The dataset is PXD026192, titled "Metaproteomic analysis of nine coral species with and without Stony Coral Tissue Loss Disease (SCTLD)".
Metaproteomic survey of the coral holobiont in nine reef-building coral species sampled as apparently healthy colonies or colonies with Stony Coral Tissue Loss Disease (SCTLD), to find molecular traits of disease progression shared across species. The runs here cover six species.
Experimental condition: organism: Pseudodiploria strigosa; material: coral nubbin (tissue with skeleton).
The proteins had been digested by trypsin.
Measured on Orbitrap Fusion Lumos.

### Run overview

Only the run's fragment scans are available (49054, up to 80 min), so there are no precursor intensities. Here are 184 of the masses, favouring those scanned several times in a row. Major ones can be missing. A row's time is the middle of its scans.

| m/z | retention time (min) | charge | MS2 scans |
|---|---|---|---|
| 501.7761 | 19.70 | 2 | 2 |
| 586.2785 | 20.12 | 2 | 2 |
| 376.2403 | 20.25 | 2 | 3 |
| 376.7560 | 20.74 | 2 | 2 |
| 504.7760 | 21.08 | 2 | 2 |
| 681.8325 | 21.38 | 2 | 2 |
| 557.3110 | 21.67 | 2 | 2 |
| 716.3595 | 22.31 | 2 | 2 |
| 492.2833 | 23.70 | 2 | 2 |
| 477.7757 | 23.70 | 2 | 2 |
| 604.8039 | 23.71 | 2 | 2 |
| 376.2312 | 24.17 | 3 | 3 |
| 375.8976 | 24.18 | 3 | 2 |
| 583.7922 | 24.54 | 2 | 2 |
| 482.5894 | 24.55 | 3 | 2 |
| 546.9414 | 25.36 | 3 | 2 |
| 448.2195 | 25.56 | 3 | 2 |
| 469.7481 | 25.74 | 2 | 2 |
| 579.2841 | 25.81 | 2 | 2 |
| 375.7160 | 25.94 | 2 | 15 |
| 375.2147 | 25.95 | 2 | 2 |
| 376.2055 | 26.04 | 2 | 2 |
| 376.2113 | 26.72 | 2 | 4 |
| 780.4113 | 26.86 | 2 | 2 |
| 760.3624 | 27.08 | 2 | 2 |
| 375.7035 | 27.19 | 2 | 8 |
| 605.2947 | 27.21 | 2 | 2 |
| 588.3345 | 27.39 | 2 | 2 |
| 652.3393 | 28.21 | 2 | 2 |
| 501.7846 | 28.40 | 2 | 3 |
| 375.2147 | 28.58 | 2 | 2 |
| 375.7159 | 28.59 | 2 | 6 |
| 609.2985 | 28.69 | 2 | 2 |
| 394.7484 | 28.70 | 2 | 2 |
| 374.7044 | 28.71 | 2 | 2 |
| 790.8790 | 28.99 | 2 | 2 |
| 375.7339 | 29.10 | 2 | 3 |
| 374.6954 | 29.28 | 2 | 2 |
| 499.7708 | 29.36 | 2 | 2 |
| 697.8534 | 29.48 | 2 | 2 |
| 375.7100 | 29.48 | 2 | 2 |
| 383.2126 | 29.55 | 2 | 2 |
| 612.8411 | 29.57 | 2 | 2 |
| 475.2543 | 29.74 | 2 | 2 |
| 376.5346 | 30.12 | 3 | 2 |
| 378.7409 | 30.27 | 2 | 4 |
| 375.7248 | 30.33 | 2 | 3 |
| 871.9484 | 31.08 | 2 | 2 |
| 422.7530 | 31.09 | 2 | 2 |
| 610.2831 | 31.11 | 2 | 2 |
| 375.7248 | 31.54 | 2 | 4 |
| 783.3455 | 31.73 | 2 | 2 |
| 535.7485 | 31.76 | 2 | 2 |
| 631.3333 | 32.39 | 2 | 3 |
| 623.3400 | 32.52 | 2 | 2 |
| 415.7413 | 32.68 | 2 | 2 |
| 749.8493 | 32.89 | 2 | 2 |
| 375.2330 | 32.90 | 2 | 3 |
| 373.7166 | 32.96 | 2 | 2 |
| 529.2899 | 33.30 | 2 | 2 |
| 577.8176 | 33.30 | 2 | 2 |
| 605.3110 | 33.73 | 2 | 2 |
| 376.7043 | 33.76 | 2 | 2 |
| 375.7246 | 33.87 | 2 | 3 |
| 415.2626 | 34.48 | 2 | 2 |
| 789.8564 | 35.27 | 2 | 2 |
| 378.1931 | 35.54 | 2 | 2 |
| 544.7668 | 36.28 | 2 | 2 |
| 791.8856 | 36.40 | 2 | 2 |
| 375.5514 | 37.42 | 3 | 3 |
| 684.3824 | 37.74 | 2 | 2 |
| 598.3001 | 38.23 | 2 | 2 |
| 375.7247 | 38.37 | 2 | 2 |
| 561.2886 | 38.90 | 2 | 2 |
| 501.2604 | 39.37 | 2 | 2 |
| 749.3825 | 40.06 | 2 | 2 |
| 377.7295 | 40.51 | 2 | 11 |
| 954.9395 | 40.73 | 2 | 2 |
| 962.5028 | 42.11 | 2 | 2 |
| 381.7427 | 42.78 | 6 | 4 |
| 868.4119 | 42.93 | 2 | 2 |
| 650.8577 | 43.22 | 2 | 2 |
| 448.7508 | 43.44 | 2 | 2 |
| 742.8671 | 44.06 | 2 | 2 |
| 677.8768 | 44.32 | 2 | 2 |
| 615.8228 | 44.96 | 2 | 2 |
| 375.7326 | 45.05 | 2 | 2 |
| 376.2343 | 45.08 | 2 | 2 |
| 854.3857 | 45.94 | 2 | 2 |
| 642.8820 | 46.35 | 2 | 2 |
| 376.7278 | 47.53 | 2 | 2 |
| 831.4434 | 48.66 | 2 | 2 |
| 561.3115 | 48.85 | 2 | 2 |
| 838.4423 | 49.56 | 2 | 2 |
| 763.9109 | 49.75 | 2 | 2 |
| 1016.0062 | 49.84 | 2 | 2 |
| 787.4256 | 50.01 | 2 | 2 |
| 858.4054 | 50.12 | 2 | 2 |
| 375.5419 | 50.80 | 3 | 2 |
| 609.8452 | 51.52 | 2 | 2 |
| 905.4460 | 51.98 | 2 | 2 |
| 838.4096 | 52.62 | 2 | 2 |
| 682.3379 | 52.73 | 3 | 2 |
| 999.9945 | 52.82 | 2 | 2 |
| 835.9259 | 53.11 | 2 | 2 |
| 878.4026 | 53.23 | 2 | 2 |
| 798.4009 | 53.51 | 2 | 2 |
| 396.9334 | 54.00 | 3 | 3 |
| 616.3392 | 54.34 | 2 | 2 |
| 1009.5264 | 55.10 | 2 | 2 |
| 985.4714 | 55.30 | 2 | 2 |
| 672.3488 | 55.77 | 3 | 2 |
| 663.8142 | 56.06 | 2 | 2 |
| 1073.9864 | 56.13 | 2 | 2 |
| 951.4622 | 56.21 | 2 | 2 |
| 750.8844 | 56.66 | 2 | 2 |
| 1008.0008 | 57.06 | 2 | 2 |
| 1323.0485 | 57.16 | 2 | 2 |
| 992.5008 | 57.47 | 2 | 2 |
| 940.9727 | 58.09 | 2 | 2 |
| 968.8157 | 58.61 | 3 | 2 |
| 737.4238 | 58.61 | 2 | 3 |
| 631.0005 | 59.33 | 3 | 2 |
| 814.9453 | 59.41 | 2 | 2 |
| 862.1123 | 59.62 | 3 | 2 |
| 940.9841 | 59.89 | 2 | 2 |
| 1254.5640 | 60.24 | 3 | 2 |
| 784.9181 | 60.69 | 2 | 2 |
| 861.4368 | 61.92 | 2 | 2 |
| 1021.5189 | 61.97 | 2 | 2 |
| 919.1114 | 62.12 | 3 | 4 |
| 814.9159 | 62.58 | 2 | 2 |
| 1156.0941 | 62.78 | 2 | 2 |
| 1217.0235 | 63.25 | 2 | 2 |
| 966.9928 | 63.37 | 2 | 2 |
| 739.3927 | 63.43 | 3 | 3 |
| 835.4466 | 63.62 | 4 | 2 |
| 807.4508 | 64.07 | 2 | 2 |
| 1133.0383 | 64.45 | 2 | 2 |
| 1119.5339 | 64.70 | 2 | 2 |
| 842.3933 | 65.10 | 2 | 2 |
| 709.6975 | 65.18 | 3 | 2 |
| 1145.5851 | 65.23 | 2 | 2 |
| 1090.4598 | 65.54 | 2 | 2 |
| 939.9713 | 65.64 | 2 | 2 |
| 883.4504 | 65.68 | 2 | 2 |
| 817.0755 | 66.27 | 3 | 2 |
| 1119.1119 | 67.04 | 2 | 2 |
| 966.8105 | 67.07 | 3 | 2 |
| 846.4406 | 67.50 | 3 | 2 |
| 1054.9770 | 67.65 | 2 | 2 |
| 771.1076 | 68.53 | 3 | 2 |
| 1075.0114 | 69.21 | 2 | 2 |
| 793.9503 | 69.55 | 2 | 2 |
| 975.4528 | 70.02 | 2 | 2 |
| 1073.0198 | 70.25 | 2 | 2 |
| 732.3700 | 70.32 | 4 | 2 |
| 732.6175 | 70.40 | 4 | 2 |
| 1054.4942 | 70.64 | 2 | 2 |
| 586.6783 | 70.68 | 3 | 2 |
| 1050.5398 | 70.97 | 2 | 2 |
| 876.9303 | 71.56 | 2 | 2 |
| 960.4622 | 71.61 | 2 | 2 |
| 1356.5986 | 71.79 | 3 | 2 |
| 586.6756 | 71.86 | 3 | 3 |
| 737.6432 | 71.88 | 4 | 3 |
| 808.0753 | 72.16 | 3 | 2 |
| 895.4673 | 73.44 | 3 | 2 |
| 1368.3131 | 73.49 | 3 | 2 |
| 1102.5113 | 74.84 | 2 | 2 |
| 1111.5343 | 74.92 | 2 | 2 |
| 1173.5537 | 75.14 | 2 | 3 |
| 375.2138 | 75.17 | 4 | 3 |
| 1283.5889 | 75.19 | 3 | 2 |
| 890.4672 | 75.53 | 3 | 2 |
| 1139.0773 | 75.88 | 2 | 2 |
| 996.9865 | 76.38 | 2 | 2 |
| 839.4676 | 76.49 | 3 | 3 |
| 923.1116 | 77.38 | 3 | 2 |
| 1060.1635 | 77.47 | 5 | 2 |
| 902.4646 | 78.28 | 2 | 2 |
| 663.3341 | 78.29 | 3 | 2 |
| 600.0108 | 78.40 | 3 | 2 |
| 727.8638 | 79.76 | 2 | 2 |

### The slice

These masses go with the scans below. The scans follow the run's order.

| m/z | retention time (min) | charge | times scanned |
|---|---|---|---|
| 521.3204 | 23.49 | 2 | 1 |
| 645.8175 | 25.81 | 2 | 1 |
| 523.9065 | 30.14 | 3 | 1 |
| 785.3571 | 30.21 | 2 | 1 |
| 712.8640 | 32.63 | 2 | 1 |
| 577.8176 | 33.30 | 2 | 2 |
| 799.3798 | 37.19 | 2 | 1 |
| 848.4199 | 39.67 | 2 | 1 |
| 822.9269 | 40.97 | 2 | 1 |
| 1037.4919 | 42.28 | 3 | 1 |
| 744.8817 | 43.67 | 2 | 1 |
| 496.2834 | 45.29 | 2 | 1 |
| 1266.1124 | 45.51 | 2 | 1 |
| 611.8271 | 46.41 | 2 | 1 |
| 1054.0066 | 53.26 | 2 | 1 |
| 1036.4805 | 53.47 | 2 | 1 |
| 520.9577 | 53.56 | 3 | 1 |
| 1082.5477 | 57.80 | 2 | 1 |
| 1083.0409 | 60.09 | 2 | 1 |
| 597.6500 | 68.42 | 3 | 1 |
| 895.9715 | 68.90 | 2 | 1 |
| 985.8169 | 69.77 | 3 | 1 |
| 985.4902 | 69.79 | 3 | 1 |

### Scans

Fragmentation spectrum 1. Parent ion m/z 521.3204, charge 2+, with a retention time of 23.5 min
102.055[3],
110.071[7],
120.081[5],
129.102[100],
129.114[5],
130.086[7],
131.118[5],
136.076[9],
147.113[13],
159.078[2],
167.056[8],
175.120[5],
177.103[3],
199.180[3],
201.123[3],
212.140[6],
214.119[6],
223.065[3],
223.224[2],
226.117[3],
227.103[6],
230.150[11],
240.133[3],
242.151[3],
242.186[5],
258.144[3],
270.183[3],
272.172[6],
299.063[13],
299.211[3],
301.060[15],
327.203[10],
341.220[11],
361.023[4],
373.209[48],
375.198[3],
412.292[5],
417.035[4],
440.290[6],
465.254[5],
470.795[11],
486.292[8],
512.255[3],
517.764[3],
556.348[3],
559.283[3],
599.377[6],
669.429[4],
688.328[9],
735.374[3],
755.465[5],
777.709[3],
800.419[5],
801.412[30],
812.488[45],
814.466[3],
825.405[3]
First choice: TKGGVLLPEK - 95%
Fragment matches:
129.102	y1-H2O
373.209	y3
812.488	y8
147.113	y1
230.150	b2
470.795	y9 2+
327.203	internal GGVL
486.292	y4
130.086	y1-NH3
599.377	y5
214.119	internal GGV
212.140	b2-H2O
755.465	y7
669.429	b7
556.348	b6
102.055	E immonium
270.183	internal GVL
258.144	y2-H2O

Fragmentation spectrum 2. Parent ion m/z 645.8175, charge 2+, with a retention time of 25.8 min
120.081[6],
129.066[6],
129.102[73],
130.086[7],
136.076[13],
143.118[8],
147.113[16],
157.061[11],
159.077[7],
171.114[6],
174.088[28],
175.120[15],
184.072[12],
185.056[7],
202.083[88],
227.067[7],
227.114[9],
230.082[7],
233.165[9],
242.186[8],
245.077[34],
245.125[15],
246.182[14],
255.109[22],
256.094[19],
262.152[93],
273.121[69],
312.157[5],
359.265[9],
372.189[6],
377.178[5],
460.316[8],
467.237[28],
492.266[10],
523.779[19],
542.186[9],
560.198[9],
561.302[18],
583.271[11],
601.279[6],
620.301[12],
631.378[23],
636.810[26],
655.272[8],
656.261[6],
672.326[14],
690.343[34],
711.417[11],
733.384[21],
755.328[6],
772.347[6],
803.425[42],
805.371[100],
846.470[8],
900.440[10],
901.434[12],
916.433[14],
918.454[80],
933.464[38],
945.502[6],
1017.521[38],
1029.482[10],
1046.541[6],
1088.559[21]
First choice: EDVKEEAIN[Deamidated]SR - 98%
Fragment matches:
262.152	y2
245.077	b2
690.343	y6
636.810	precursor-H2O 2+
523.779	y9 2+
561.302	y5
175.120	y1
245.125	y2-NH3
672.326	y6-H2O
583.271	b5-H2O
1029.482	b9
227.067	b2-H2O
601.279	b5
1046.541	y9
377.178	y3

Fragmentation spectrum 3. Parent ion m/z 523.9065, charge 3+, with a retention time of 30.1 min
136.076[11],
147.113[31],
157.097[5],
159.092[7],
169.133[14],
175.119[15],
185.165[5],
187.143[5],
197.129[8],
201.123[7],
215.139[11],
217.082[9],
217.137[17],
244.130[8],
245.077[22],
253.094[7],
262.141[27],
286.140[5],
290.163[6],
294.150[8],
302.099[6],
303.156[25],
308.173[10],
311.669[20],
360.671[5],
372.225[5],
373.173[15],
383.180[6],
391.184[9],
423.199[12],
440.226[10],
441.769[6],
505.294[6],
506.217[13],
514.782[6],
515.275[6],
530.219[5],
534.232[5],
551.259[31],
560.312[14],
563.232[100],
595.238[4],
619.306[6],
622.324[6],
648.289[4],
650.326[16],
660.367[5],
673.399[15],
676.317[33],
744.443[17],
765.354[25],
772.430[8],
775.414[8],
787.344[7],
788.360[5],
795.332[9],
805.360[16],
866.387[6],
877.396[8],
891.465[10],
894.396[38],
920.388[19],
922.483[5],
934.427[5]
First choice: GLHDQVDELGN[Deamidated]EDK - 98%
Fragment matches:
563.232	y5
894.396	b8
676.317	y6
551.259	b5
147.113	y1
262.141	y2
765.354	b7
245.077	internal DE
920.388	y8
805.360	y7
650.326	b6
373.173	y3-H2O
423.199	b4
308.173	b3
217.082	internal DE-CO
391.184	y3
244.130	y2-H2O
253.094	internal HD
787.344	y7-H2O
290.163	b3-H2O
302.099	internal GN[Deamidated]E
383.180	b7 2+
286.140	internal LGN[Deamidated]
534.232	b5-NH3

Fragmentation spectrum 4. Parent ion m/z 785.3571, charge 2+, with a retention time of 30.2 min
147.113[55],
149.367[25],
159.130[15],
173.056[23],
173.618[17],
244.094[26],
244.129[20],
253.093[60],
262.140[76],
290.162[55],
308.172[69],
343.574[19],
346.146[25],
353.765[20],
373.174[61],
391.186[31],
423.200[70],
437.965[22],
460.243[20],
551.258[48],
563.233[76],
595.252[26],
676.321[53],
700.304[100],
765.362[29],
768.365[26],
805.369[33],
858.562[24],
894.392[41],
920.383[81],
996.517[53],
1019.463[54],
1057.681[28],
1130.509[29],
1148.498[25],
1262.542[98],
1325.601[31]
Same neutral mass as scan 3, at another charge and at about the same time. Recurring here: scan 3's b8, y1, y2, y3, y5, y6, y7 and y8.
First choice: GLHDQVDELGN[Deamidated]EDK - 98%
Fragment matches:
700.304	y12 2+
1262.542	y11
920.383	y8
563.233	y5
262.140	y2
423.200	b4
308.172	b3
373.174	y3-H2O
253.093	internal HD
147.113	y1
290.162	b3-H2O
1019.463	y9
676.321	y6
551.258	b5
894.392	b8
805.369	y7
391.186	y3
765.362	b7
244.094	internal DQ
173.056	internal GN[Deamidated]
244.129	y2-H2O

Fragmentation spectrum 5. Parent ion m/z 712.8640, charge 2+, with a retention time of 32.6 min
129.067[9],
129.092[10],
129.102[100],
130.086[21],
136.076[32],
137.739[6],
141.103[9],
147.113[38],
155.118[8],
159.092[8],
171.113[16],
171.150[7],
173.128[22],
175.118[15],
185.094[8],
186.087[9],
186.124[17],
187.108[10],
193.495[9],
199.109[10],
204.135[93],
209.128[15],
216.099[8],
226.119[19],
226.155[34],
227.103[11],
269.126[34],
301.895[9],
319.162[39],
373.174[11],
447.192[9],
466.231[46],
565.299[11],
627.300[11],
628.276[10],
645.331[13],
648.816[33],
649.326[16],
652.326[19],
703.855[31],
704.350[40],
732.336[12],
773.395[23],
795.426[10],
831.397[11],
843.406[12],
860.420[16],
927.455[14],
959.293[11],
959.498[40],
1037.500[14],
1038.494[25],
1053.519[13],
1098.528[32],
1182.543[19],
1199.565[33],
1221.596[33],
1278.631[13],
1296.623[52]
First choice: KPTGNFQSVFDGK - 99%
Fragment matches:
129.102	y1-H2O
204.135	y2
1296.623	y12
466.231	y4
959.498	b9
704.350	precursor-NH3 2+
319.162	y3
147.113	y1
226.155	b2
648.816	y12 2+
1199.565	y11
1221.596	b11
1098.528	y10
703.855	precursor-H2O 2+
773.395	b7
130.086	y1-NH3
652.326	y6
1182.543	y11-NH3
186.124	y2-H2O
860.420	b8
171.113	internal PT-CO
209.128	b2-NH3
927.455	y8
1278.631	b12
645.331	b6
843.406	b8-NH3
565.299	y5
187.108	y2-NH3
199.109	internal PT
216.099	internal QS

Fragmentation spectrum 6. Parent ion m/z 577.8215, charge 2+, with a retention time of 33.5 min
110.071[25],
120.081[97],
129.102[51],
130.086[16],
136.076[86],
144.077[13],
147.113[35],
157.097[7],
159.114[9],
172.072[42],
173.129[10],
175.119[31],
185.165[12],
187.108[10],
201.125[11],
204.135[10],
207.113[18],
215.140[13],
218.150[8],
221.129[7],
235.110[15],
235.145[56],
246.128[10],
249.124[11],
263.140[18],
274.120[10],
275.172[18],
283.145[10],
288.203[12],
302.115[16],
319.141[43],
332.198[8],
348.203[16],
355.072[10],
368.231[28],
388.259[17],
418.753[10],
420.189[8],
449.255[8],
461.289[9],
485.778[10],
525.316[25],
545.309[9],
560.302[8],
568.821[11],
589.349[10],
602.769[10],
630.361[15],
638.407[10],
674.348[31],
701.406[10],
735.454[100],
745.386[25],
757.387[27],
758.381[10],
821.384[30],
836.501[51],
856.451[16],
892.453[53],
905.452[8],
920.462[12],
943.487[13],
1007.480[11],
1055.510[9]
First choice: NGFTPLHIGAK - 99%
Fragment matches:
735.454	y7
120.081	F immonium
836.501	y8
129.102	y1-H2O
319.141	b3
172.072	b2
147.113	y1
368.231	y7 2+
525.316	y5
110.071	H immonium
275.172	y3
388.259	y4
348.203	internal PLH
302.115	b3-NH3
130.086	y1-NH3
144.077	a2
920.462	b9-NH3
568.821	precursor-H2O 2+
201.125	y2-NH3
249.124	internal FT
589.349	internal PLHIGA
418.753	y8 2+
461.289	internal PLHI
420.189	b4
449.255	internal TPLH
218.150	y2
221.129	internal FT-CO

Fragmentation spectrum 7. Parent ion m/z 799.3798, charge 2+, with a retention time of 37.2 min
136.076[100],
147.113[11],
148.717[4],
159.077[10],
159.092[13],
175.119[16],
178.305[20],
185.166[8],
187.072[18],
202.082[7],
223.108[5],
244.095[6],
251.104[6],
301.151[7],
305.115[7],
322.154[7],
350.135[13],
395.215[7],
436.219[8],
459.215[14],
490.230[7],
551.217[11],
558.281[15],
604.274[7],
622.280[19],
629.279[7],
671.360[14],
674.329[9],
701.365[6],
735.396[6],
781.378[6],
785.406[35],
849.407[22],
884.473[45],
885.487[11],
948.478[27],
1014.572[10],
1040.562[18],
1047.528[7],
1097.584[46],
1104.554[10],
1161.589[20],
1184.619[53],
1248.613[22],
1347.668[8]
First choice: DAYSGGVVNLYHM[Oxidation]R - 99%
Fragment matches:
136.076	Y immonium
1184.619	y11-CH4SO
1097.584	y10-CH4SO
884.473	y7-CH4SO
785.406	y6-CH4SO
948.478	y7
849.407	y6
1248.613	y11
1161.589	y10
622.280	y4
1040.562	y9-CH4SO
187.072	b2
175.119	y1
558.281	y4-CH4SO
671.360	y5-CH4SO
459.215	y3
350.135	b3
551.217	b6
159.077	a2
1104.554	y9
395.215	y3-CH4SO
202.082	internal SGG
322.154	y2
1047.528	y8
301.151	internal SGGV
251.104	internal YS
223.108	internal YS-CO

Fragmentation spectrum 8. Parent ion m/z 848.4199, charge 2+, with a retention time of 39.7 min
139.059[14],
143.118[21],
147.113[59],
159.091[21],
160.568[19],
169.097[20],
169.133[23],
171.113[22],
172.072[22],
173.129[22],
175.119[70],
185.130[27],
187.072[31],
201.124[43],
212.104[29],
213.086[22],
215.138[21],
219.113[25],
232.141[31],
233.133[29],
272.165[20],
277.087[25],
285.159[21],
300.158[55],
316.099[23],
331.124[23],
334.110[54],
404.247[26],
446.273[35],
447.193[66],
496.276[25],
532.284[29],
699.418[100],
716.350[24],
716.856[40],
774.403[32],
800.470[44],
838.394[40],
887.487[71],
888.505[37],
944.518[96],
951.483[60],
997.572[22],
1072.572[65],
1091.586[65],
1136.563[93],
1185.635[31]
First choice: VSSSDQFGSTPGVTLGR isolated at M+1 - 90%; VSSSDQ[Deamidated]FGSTPGVTLGR - 10%
A deamidated peptide is hard to tell from a heavier isotope of the unmodified one.
Fragment matches for the leading candidate:
699.418	y7
944.518	y10
175.119	y1
1091.586	y11
800.470	y8
446.273	y4
232.141	y2
331.124	internal SDQ
169.097	b2-H2O

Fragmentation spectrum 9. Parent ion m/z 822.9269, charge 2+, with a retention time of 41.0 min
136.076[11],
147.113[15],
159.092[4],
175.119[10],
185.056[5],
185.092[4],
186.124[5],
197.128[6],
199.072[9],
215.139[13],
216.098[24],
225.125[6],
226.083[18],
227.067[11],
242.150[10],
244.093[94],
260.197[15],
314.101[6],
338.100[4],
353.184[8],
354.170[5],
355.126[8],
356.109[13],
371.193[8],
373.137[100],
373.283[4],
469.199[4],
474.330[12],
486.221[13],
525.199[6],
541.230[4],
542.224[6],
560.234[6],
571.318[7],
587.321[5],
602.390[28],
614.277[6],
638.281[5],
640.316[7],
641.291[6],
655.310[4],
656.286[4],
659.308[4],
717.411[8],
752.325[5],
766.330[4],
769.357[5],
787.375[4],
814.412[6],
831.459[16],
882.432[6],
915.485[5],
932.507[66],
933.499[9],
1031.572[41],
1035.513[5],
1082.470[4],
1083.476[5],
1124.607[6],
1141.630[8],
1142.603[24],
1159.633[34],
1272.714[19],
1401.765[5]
First choice: NEEIQVTNDGATILK - 99%
Fragment matches:
373.137	b3
244.093	b2
932.507	y9
1031.572	y10
1159.633	y11
602.390	y6
216.098	a2
1142.603	y11-NH3
1272.714	y12
226.083	b2-H2O
831.459	y8
147.113	y1
260.197	y2
215.139	internal TI
486.221	b4
356.109	b3-NH3
474.330	y4
227.067	b2-NH3
242.150	internal IQ
355.126	b3-H2O
371.193	internal EIQ
717.411	y7
353.184	internal EIQ-H2O
1141.630	y11-H2O
571.318	y11-H2O 2+
814.412	precursor-NH3 2+
614.277	b5
197.128	internal TI-H2O
1401.765	y13
1083.476	b10-H2O iso1
915.485	y9-NH3
1082.470	b10-H2O
469.199	b4-NH3
373.283	y3

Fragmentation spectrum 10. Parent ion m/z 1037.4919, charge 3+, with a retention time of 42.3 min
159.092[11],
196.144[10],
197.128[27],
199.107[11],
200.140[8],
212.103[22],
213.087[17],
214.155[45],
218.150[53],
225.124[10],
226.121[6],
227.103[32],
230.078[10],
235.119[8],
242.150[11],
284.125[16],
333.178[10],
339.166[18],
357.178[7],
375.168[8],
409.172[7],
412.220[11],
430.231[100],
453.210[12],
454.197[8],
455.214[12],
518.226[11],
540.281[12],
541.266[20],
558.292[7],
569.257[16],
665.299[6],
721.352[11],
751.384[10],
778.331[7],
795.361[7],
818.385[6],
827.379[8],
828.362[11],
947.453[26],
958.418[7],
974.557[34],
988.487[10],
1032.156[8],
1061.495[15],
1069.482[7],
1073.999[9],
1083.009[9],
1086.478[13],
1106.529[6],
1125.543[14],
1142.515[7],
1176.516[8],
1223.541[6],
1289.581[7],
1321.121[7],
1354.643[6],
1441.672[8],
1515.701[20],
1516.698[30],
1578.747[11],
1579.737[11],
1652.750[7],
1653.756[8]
First choice: TSIQQAGMEETIKEILERIHDDM[Oxidation]YDK isolated at M+1 - 25%; TSIQQAGM[Oxidation]EETIKEILERIHDDMYDK isolated at M+1 - 5%
The doubt is over which residue is modified.
Fragment matches for the leading candidate:
430.231	b4
541.266	b5-NH3
540.281	b5-H2O
412.220	b4-H2O
1073.999	y17-NH3 2+
1176.516	b11
558.292	b5
1289.581	b12

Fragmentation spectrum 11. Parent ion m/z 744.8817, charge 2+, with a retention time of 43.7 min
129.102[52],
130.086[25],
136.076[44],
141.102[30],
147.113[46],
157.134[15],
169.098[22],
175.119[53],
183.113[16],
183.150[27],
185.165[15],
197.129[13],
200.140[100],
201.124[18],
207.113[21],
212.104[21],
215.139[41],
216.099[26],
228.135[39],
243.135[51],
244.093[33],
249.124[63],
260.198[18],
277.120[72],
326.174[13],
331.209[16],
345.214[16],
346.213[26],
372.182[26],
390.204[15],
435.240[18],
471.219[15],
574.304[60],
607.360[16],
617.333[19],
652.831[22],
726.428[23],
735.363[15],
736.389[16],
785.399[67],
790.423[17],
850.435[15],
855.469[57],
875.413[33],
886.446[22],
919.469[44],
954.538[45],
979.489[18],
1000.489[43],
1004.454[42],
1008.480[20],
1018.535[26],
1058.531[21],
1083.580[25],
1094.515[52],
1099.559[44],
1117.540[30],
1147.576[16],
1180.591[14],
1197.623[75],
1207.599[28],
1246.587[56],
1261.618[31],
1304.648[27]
First choice: EFIVNTPNPMAQK - 99%
Fragment matches:
277.120	b2
785.399	y7
249.124	a2
574.304	y5
129.102	y1-H2O
147.113	y1
1099.559	y10
1000.489	y9
346.213	y3
130.086	y1-NH3
886.446	y8
390.204	b3

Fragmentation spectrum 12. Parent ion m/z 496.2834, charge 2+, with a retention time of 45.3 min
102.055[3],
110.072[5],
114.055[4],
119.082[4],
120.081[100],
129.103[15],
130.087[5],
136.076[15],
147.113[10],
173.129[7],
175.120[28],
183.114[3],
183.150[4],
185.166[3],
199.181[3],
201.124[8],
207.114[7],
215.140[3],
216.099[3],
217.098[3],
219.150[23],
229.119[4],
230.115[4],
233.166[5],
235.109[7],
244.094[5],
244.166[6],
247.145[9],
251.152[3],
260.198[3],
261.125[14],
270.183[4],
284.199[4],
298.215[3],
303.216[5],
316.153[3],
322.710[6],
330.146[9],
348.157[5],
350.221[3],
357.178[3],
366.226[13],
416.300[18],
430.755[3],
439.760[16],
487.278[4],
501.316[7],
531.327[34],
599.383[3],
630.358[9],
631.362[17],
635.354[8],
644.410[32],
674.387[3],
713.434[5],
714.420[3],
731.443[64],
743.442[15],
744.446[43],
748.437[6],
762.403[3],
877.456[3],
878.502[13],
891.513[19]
First choice: [Acetyl]-AFSLDLKR - 99%
Fragment matches:
120.081	F immonium
731.443	y6
531.327	y4
644.410	y5
175.120	y1
416.300	y3
439.760	y7 2+
261.125	b2
366.226	y6 2+
330.146	b3-H2O
201.124	internal SL
235.109	internal FS
207.114	internal FS-CO
173.129	internal SL-CO
322.710	y5 2+
348.157	b3
303.216	y2
713.434	y6-H2O
229.119	internal LD
114.055	b1
487.278	precursor-H2O 2+
714.420	y6-NH3
316.153	internal SLD
183.114	internal SL-H2O
217.098	internal FS-H2O
430.755	y7-H2O 2+

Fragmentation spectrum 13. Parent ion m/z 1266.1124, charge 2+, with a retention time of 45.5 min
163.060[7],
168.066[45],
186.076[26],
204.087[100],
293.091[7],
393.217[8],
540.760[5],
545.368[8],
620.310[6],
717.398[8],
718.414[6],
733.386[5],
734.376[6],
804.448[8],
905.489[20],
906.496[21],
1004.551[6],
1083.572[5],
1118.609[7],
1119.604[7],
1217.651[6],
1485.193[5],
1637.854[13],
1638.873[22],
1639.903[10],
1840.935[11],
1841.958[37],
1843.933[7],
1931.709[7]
First choice: no peptide assigned

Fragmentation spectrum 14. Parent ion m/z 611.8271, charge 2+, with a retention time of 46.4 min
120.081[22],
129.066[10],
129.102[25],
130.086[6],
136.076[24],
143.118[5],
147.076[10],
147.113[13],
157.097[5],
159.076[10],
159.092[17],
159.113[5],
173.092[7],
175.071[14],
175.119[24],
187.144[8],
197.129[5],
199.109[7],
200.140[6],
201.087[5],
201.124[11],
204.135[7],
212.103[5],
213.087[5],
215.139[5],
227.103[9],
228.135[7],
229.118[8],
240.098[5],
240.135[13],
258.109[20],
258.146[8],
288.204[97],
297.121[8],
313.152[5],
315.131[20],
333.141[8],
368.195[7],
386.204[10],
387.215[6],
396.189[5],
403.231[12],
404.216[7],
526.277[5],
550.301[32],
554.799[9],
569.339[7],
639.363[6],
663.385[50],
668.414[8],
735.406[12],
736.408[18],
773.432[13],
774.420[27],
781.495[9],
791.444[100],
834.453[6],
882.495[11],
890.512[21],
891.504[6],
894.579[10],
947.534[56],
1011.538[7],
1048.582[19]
First choice: SSSGLQLFDIR - 98%
Fragment matches:
791.444	y6
288.204	y2
663.385	y5
550.301	y4
774.420	y6-NH3
175.119	y1
120.081	F immonium
1048.582	y9
175.071	b2
773.432	y6-H2O
240.135	internal SGL-H2O
403.231	y3
201.124	internal DI-CO
147.076	a2
386.204	y3-NH3
258.146	internal SGL
229.118	internal DI

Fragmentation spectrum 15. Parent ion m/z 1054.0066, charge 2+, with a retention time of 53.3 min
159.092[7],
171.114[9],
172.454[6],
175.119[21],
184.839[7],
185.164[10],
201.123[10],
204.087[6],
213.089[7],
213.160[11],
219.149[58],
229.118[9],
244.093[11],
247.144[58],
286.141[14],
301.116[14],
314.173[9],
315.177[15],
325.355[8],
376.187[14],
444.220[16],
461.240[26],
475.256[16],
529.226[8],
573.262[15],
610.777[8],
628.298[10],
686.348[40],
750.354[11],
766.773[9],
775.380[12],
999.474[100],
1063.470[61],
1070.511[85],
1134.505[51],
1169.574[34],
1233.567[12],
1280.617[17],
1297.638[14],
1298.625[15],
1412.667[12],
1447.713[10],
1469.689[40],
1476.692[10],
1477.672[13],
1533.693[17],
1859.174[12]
First choice: FVVDLGDQVAPTDIEEGM[Oxidation]R - 99%
Fragment matches:
999.474	y9-CH4SO
1070.511	y10-CH4SO
1063.470	y9
247.144	b2
219.149	a2
1134.505	y10
686.348	y6-CH4SO
1469.689	y14-CH4SO
1169.574	y11-CH4SO
461.240	b4
175.119	y1
1533.693	y14
444.220	y4-CH4SO
315.177	y3-CH4SO
573.262	y5-CH4SO
1297.638	y12-CH4SO
286.141	internal DLG
301.116	internal GDQ
1233.567	y11
1412.667	y13-CH4SO
750.354	y6
1476.692	y13
314.173	internal VVD

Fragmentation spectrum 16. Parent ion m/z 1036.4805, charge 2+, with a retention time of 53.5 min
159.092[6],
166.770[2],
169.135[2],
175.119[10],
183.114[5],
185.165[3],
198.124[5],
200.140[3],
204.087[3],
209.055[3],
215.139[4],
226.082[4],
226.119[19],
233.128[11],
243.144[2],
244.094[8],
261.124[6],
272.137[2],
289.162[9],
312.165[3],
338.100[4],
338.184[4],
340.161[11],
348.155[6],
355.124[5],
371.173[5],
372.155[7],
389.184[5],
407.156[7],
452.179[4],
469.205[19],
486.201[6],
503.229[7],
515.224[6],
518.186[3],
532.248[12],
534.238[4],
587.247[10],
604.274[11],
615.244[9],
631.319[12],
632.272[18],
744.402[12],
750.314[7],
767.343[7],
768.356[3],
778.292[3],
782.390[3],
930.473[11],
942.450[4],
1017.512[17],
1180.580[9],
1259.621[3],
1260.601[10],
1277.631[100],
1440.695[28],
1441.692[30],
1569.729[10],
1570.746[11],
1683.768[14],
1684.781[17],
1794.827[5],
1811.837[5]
First choice: YPQNEYPYSWLVNENR - 99%
Fragment matches:
1277.631	y10
1441.692	y11 iso1
1440.695	y11
469.205	internal PQNE
226.119	internal PQ
632.272	b5
1017.512	y8
1684.781	y13 iso1
1683.768	y13
744.402	y6
631.319	y5
532.248	y4
233.128	a2
340.161	internal PQN
930.473	y7
604.274	a5
175.119	y1
1260.601	y10-NH3
1569.729	y12
289.162	y2
1180.580	y9
615.244	b5-NH3
244.094	internal NE
372.155	b3-NH3
407.156	internal NEY
503.229	b4
261.124	b2
348.155	internal PYS
159.092	W immonium
515.224	y4-NH3
486.201	b4-NH3
389.184	b3
1811.837	y14
1794.827	y14-NH3
198.124	internal PQ-CO
371.173	b3-H2O
226.082	internal NE-H2O
534.238	internal PYSW
1259.621	y10-H2O
272.137	y2-NH3

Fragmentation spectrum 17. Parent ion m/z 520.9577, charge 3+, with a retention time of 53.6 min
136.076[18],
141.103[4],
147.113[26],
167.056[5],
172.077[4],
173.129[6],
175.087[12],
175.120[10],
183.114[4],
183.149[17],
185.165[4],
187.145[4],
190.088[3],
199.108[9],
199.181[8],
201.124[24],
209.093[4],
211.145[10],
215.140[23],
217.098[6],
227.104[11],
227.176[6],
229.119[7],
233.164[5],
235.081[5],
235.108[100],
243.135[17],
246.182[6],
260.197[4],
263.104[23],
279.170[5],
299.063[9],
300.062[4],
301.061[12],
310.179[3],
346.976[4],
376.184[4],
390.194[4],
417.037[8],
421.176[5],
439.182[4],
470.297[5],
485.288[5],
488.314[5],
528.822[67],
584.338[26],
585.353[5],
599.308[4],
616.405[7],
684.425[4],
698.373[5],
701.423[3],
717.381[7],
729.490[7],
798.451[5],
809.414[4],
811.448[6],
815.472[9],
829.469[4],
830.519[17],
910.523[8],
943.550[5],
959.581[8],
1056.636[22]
First choice: none found

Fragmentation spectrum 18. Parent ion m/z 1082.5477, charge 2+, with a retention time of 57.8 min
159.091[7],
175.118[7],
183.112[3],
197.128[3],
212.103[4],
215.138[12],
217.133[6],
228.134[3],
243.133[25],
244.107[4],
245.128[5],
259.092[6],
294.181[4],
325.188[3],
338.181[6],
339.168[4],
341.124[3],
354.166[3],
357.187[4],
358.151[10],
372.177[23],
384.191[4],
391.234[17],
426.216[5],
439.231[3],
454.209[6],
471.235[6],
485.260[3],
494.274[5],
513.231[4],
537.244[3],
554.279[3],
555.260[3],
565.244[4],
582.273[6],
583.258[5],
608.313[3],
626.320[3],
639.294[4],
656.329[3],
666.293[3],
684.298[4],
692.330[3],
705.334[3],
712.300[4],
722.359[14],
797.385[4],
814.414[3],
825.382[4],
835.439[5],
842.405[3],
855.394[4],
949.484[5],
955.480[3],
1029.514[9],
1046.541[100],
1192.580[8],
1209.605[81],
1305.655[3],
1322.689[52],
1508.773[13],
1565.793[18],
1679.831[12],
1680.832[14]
First choice: IEELNGWIYPNINNGVYR - 99%
Fragment matches:
1046.541	y9
1209.605	y10
1322.689	y11
243.133	b2
372.177	b3
1565.793	y13
1680.832	y14 iso1
722.359	y6
1508.773	y12
215.138	a2
1679.831	y14
358.151	internal NGW
1029.514	y9-NH3
1192.580	y10-NH3
159.091	W immonium
175.118	y1
259.092	internal EE
471.235	internal LNGW
582.273	b5-NH3
338.181	y2
494.274	y4
949.484	y8
835.439	y7
244.107	internal GW
212.103	internal PN
825.382	b7-NH3
639.294	b6-NH3
228.134	internal LN
354.166	b3-H2O
656.329	b6
842.405	b7
325.188	internal PNI
608.313	y5
814.414	a7
705.334	y6-NH3
955.480	b8
1305.655	y11-NH3
485.260	b4
439.231	internal PNIN

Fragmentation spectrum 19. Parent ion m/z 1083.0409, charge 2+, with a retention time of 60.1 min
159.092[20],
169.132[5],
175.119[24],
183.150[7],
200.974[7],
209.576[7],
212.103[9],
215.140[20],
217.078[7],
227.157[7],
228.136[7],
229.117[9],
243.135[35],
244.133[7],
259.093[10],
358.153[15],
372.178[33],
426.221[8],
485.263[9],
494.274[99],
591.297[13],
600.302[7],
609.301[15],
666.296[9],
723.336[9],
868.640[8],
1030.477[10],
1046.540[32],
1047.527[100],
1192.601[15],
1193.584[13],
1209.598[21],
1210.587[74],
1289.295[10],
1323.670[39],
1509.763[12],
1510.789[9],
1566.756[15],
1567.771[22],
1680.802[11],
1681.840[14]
Relative to scan 18, the neutral mass is about 0.99 Da heavier. The peaks in common include scan 18's b2, b3, b4, y1 and y4. Shifted by that mass: scan 18's y5 to 609.301, y6 to 723.336, y9 to 1047.527, y10 to 1210.587, y11 to 1323.670.
First choice: IEELNGWIYPNINN[Deamidated]GVYR - 99%
Fragment matches:
1047.527	y9
494.274	y4
1210.587	y10
1323.670	y11
243.135	b2
372.178	b3
175.119	y1
1567.771	y13 iso1
159.092	W immonium
215.140	a2
1566.756	y13
609.301	y5
358.153	internal NGW
1509.763	y12
1680.802	y14
259.093	internal EE
485.263	b4
723.336	y6
212.103	internal PN
228.136	internal LN

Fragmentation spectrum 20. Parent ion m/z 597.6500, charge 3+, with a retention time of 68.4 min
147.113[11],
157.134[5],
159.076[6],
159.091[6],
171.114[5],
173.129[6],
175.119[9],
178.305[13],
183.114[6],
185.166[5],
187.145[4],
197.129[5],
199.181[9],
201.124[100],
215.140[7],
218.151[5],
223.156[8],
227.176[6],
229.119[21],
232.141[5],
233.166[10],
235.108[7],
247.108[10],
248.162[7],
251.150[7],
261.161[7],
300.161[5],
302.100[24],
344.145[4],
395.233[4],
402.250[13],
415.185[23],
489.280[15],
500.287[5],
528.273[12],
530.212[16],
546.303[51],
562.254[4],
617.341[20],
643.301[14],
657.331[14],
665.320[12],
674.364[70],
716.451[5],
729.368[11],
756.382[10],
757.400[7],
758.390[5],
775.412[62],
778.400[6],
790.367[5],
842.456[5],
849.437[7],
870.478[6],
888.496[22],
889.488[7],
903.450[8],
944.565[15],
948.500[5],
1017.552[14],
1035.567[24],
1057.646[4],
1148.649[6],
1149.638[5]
First choice: DIN[Deamidated]GEIIFLTGAGSGLGR - 98%
Fragment matches:
201.124	a2
674.364	y8
775.412	y9
546.303	y6
1035.567	y11
302.100	internal N[Deamidated]GE
415.185	internal IN[Deamidated]GE
888.496	y10
229.119	b2
617.341	y7
530.212	b5
489.280	y5
1017.552	y11-H2O
643.301	b6
657.331	y8-NH3
402.250	y4
756.382	b7
233.166	internal IF-CO
175.119	y1
199.181	internal II-CO
903.450	b8
757.400	y9-H2O
261.161	internal IF
215.140	internal LT
1148.649	y12
159.076	internal TG
870.478	y10-H2O
227.176	internal II
197.129	internal LT-H2O
232.141	y2
171.114	internal GL
758.390	y9-NH3
344.145	b3
187.145	internal LT-CO

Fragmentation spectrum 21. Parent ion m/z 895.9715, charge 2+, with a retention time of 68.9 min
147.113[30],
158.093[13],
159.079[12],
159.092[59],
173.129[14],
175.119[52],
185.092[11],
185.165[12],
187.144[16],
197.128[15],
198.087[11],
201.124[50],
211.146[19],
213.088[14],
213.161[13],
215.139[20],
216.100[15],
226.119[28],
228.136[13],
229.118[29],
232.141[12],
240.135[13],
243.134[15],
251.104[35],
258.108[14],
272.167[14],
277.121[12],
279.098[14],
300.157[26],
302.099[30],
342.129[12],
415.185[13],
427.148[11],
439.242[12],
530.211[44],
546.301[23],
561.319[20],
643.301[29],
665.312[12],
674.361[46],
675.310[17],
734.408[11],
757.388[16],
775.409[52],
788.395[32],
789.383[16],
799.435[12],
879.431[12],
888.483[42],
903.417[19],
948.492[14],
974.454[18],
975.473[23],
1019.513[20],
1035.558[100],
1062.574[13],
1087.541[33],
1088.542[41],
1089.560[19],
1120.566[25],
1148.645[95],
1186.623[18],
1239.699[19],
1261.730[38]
The same neutral mass as scan 20, at another charge and at about the same time. Shared peaks include that scan's y1, y2, y6, y8, y9, y10, y11 and y12.
First choice: DIN[Deamidated]GEIIFLTGAGSGLGR - 98%
Fragment matches:
1035.558	y11
1148.645	y12
175.119	y1
775.409	y9
201.124	a2
674.361	y8
530.211	b5
888.483	y10
1261.730	y13
302.099	internal N[Deamidated]GE
229.118	b2
643.301	b6
300.157	internal GEI
546.301	y6
215.139	internal LT
757.388	y9-H2O
187.144	internal LT-CO
197.128	internal LT-H2O
243.134	internal EI
216.100	internal AGS
228.136	internal GLG
415.185	internal IN[Deamidated]GE
158.093	y1-NH3
232.141	y2
198.087	internal AGS-H2O

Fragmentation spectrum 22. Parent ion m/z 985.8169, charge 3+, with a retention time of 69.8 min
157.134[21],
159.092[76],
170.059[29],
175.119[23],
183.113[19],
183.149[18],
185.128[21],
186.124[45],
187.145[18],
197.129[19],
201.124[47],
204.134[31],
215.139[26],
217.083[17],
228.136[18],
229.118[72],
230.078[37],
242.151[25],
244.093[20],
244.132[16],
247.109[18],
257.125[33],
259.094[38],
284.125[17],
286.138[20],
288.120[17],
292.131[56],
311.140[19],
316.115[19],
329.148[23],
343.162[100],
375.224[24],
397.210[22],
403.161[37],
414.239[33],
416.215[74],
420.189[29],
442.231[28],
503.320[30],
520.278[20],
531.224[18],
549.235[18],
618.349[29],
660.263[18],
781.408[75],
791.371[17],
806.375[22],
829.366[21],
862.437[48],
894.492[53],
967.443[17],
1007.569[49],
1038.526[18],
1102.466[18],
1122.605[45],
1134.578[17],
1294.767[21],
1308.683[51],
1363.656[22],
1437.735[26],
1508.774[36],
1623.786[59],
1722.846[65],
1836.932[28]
First choice: LDNVQ[Deamidated]EYQQIVDAEWDILYDKLDK isolated at M+1 - 35%; LDNVQEYQ[Deamidated]QIVDAEWDILYDKLDK isolated at M+1 - 30%; LDNVQEYQQ[Deamidated]IVDAEWDILYDKLDK isolated at M+1 - 20%
Fragment matches for the leading candidate:
343.162	b3
159.092	W immonium
781.408	y6
229.118	b2
1722.846	y14
1623.786	y13
292.131	internal YQ
894.492	y7
1308.683	y10
1007.569	y8
201.124	a2
1122.605	y9
259.094	internal Q[Deamidated]E
230.078	internal DN
1508.774	y12
257.125	internal QQ
503.320	y4
618.349	y5
420.189	internal YQQ
442.231	b4
1437.735	y11
242.151	internal QI
375.224	y3
329.148	internal DNV
1363.656	y22 2+
286.138	internal VDA
520.278	internal LYDK
316.115	internal DAE
1102.466	b9-NH3
244.132	y2-H2O

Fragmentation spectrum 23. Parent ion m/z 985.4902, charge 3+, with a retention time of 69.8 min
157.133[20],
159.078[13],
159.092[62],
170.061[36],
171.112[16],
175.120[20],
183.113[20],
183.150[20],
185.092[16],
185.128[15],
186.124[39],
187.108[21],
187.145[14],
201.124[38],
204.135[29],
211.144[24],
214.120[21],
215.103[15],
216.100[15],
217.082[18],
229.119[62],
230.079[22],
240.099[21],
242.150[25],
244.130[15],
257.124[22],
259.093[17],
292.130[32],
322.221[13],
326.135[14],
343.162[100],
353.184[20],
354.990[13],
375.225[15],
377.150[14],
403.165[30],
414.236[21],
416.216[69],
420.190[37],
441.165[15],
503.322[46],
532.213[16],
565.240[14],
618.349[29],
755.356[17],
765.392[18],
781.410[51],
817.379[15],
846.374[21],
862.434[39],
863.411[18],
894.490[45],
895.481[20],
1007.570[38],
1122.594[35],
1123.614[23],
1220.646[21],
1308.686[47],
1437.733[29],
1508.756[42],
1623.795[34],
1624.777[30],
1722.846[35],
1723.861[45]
First choice: LDNVQEYQQIVDAEWDILYDKLDK isolated at M+1 - 95%
Fragment matches:
343.162	b3
229.119	b2
159.092	W immonium
781.410	y6
1308.686	y10
503.322	y4
894.490	y7
1723.861	y14 iso1
1508.756	y12
186.124	internal NV-CO
1007.570	y8
201.124	a2
420.190	internal YQQ
1122.594	y9
1722.846	y14
1623.795	y13
292.130	internal YQ
1437.733	y11
618.349	y5
242.150	internal QI
257.124	internal QQ
230.079	internal DN
187.108	internal VD-CO
214.120	internal NV
244.130	y2-H2O
375.225	y3
215.103	internal VD
326.135	b3-NH3

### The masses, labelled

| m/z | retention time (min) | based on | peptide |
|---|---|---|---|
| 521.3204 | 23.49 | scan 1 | TKGGVLLPEK |
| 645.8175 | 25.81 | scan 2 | EDVKEEAIN[Deamidated]SR |
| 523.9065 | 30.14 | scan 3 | GLHDQVDELGN[Deamidated]EDK |
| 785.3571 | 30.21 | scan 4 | GLHDQVDELGN[Deamidated]EDK |
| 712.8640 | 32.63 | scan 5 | KPTGNFQSVFDGK |
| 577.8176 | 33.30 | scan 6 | NGFTPLHIGAK |
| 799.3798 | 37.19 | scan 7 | DAYSGGVVNLYHM[Oxidation]R |
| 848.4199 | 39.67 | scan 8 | VSSSDQFGSTPGVTLGR isolated at M+1 |
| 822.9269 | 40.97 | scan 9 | NEEIQVTNDGATILK |
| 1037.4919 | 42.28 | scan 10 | TSIQQAGMEETIKEILERIHDDM[Oxidation]YDK isolated at M+1 (only a guess) |
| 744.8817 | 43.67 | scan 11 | EFIVNTPNPMAQK |
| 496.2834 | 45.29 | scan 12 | [Acetyl]-AFSLDLKR |
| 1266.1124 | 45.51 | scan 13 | unknown |
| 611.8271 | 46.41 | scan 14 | SSSGLQLFDIR |
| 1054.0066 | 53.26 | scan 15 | FVVDLGDQVAPTDIEEGM[Oxidation]R |
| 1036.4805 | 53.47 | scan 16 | YPQNEYPYSWLVNENR |
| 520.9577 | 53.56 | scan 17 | unknown |
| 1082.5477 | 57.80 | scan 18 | IEELNGWIYPNINNGVYR |
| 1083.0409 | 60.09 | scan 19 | IEELNGWIYPNINN[Deamidated]GVYR |
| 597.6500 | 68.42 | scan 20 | DIN[Deamidated]GEIIFLTGAGSGLGR |
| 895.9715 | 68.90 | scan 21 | DIN[Deamidated]GEIIFLTGAGSGLGR |
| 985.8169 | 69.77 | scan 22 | LDNVQ[Deamidated]EYQQIVDAEWDILYDKLDK isolated at M+1 (uncertain) |
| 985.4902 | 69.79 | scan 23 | LDNVQEYQQIVDAEWDILYDKLDK isolated at M+1 |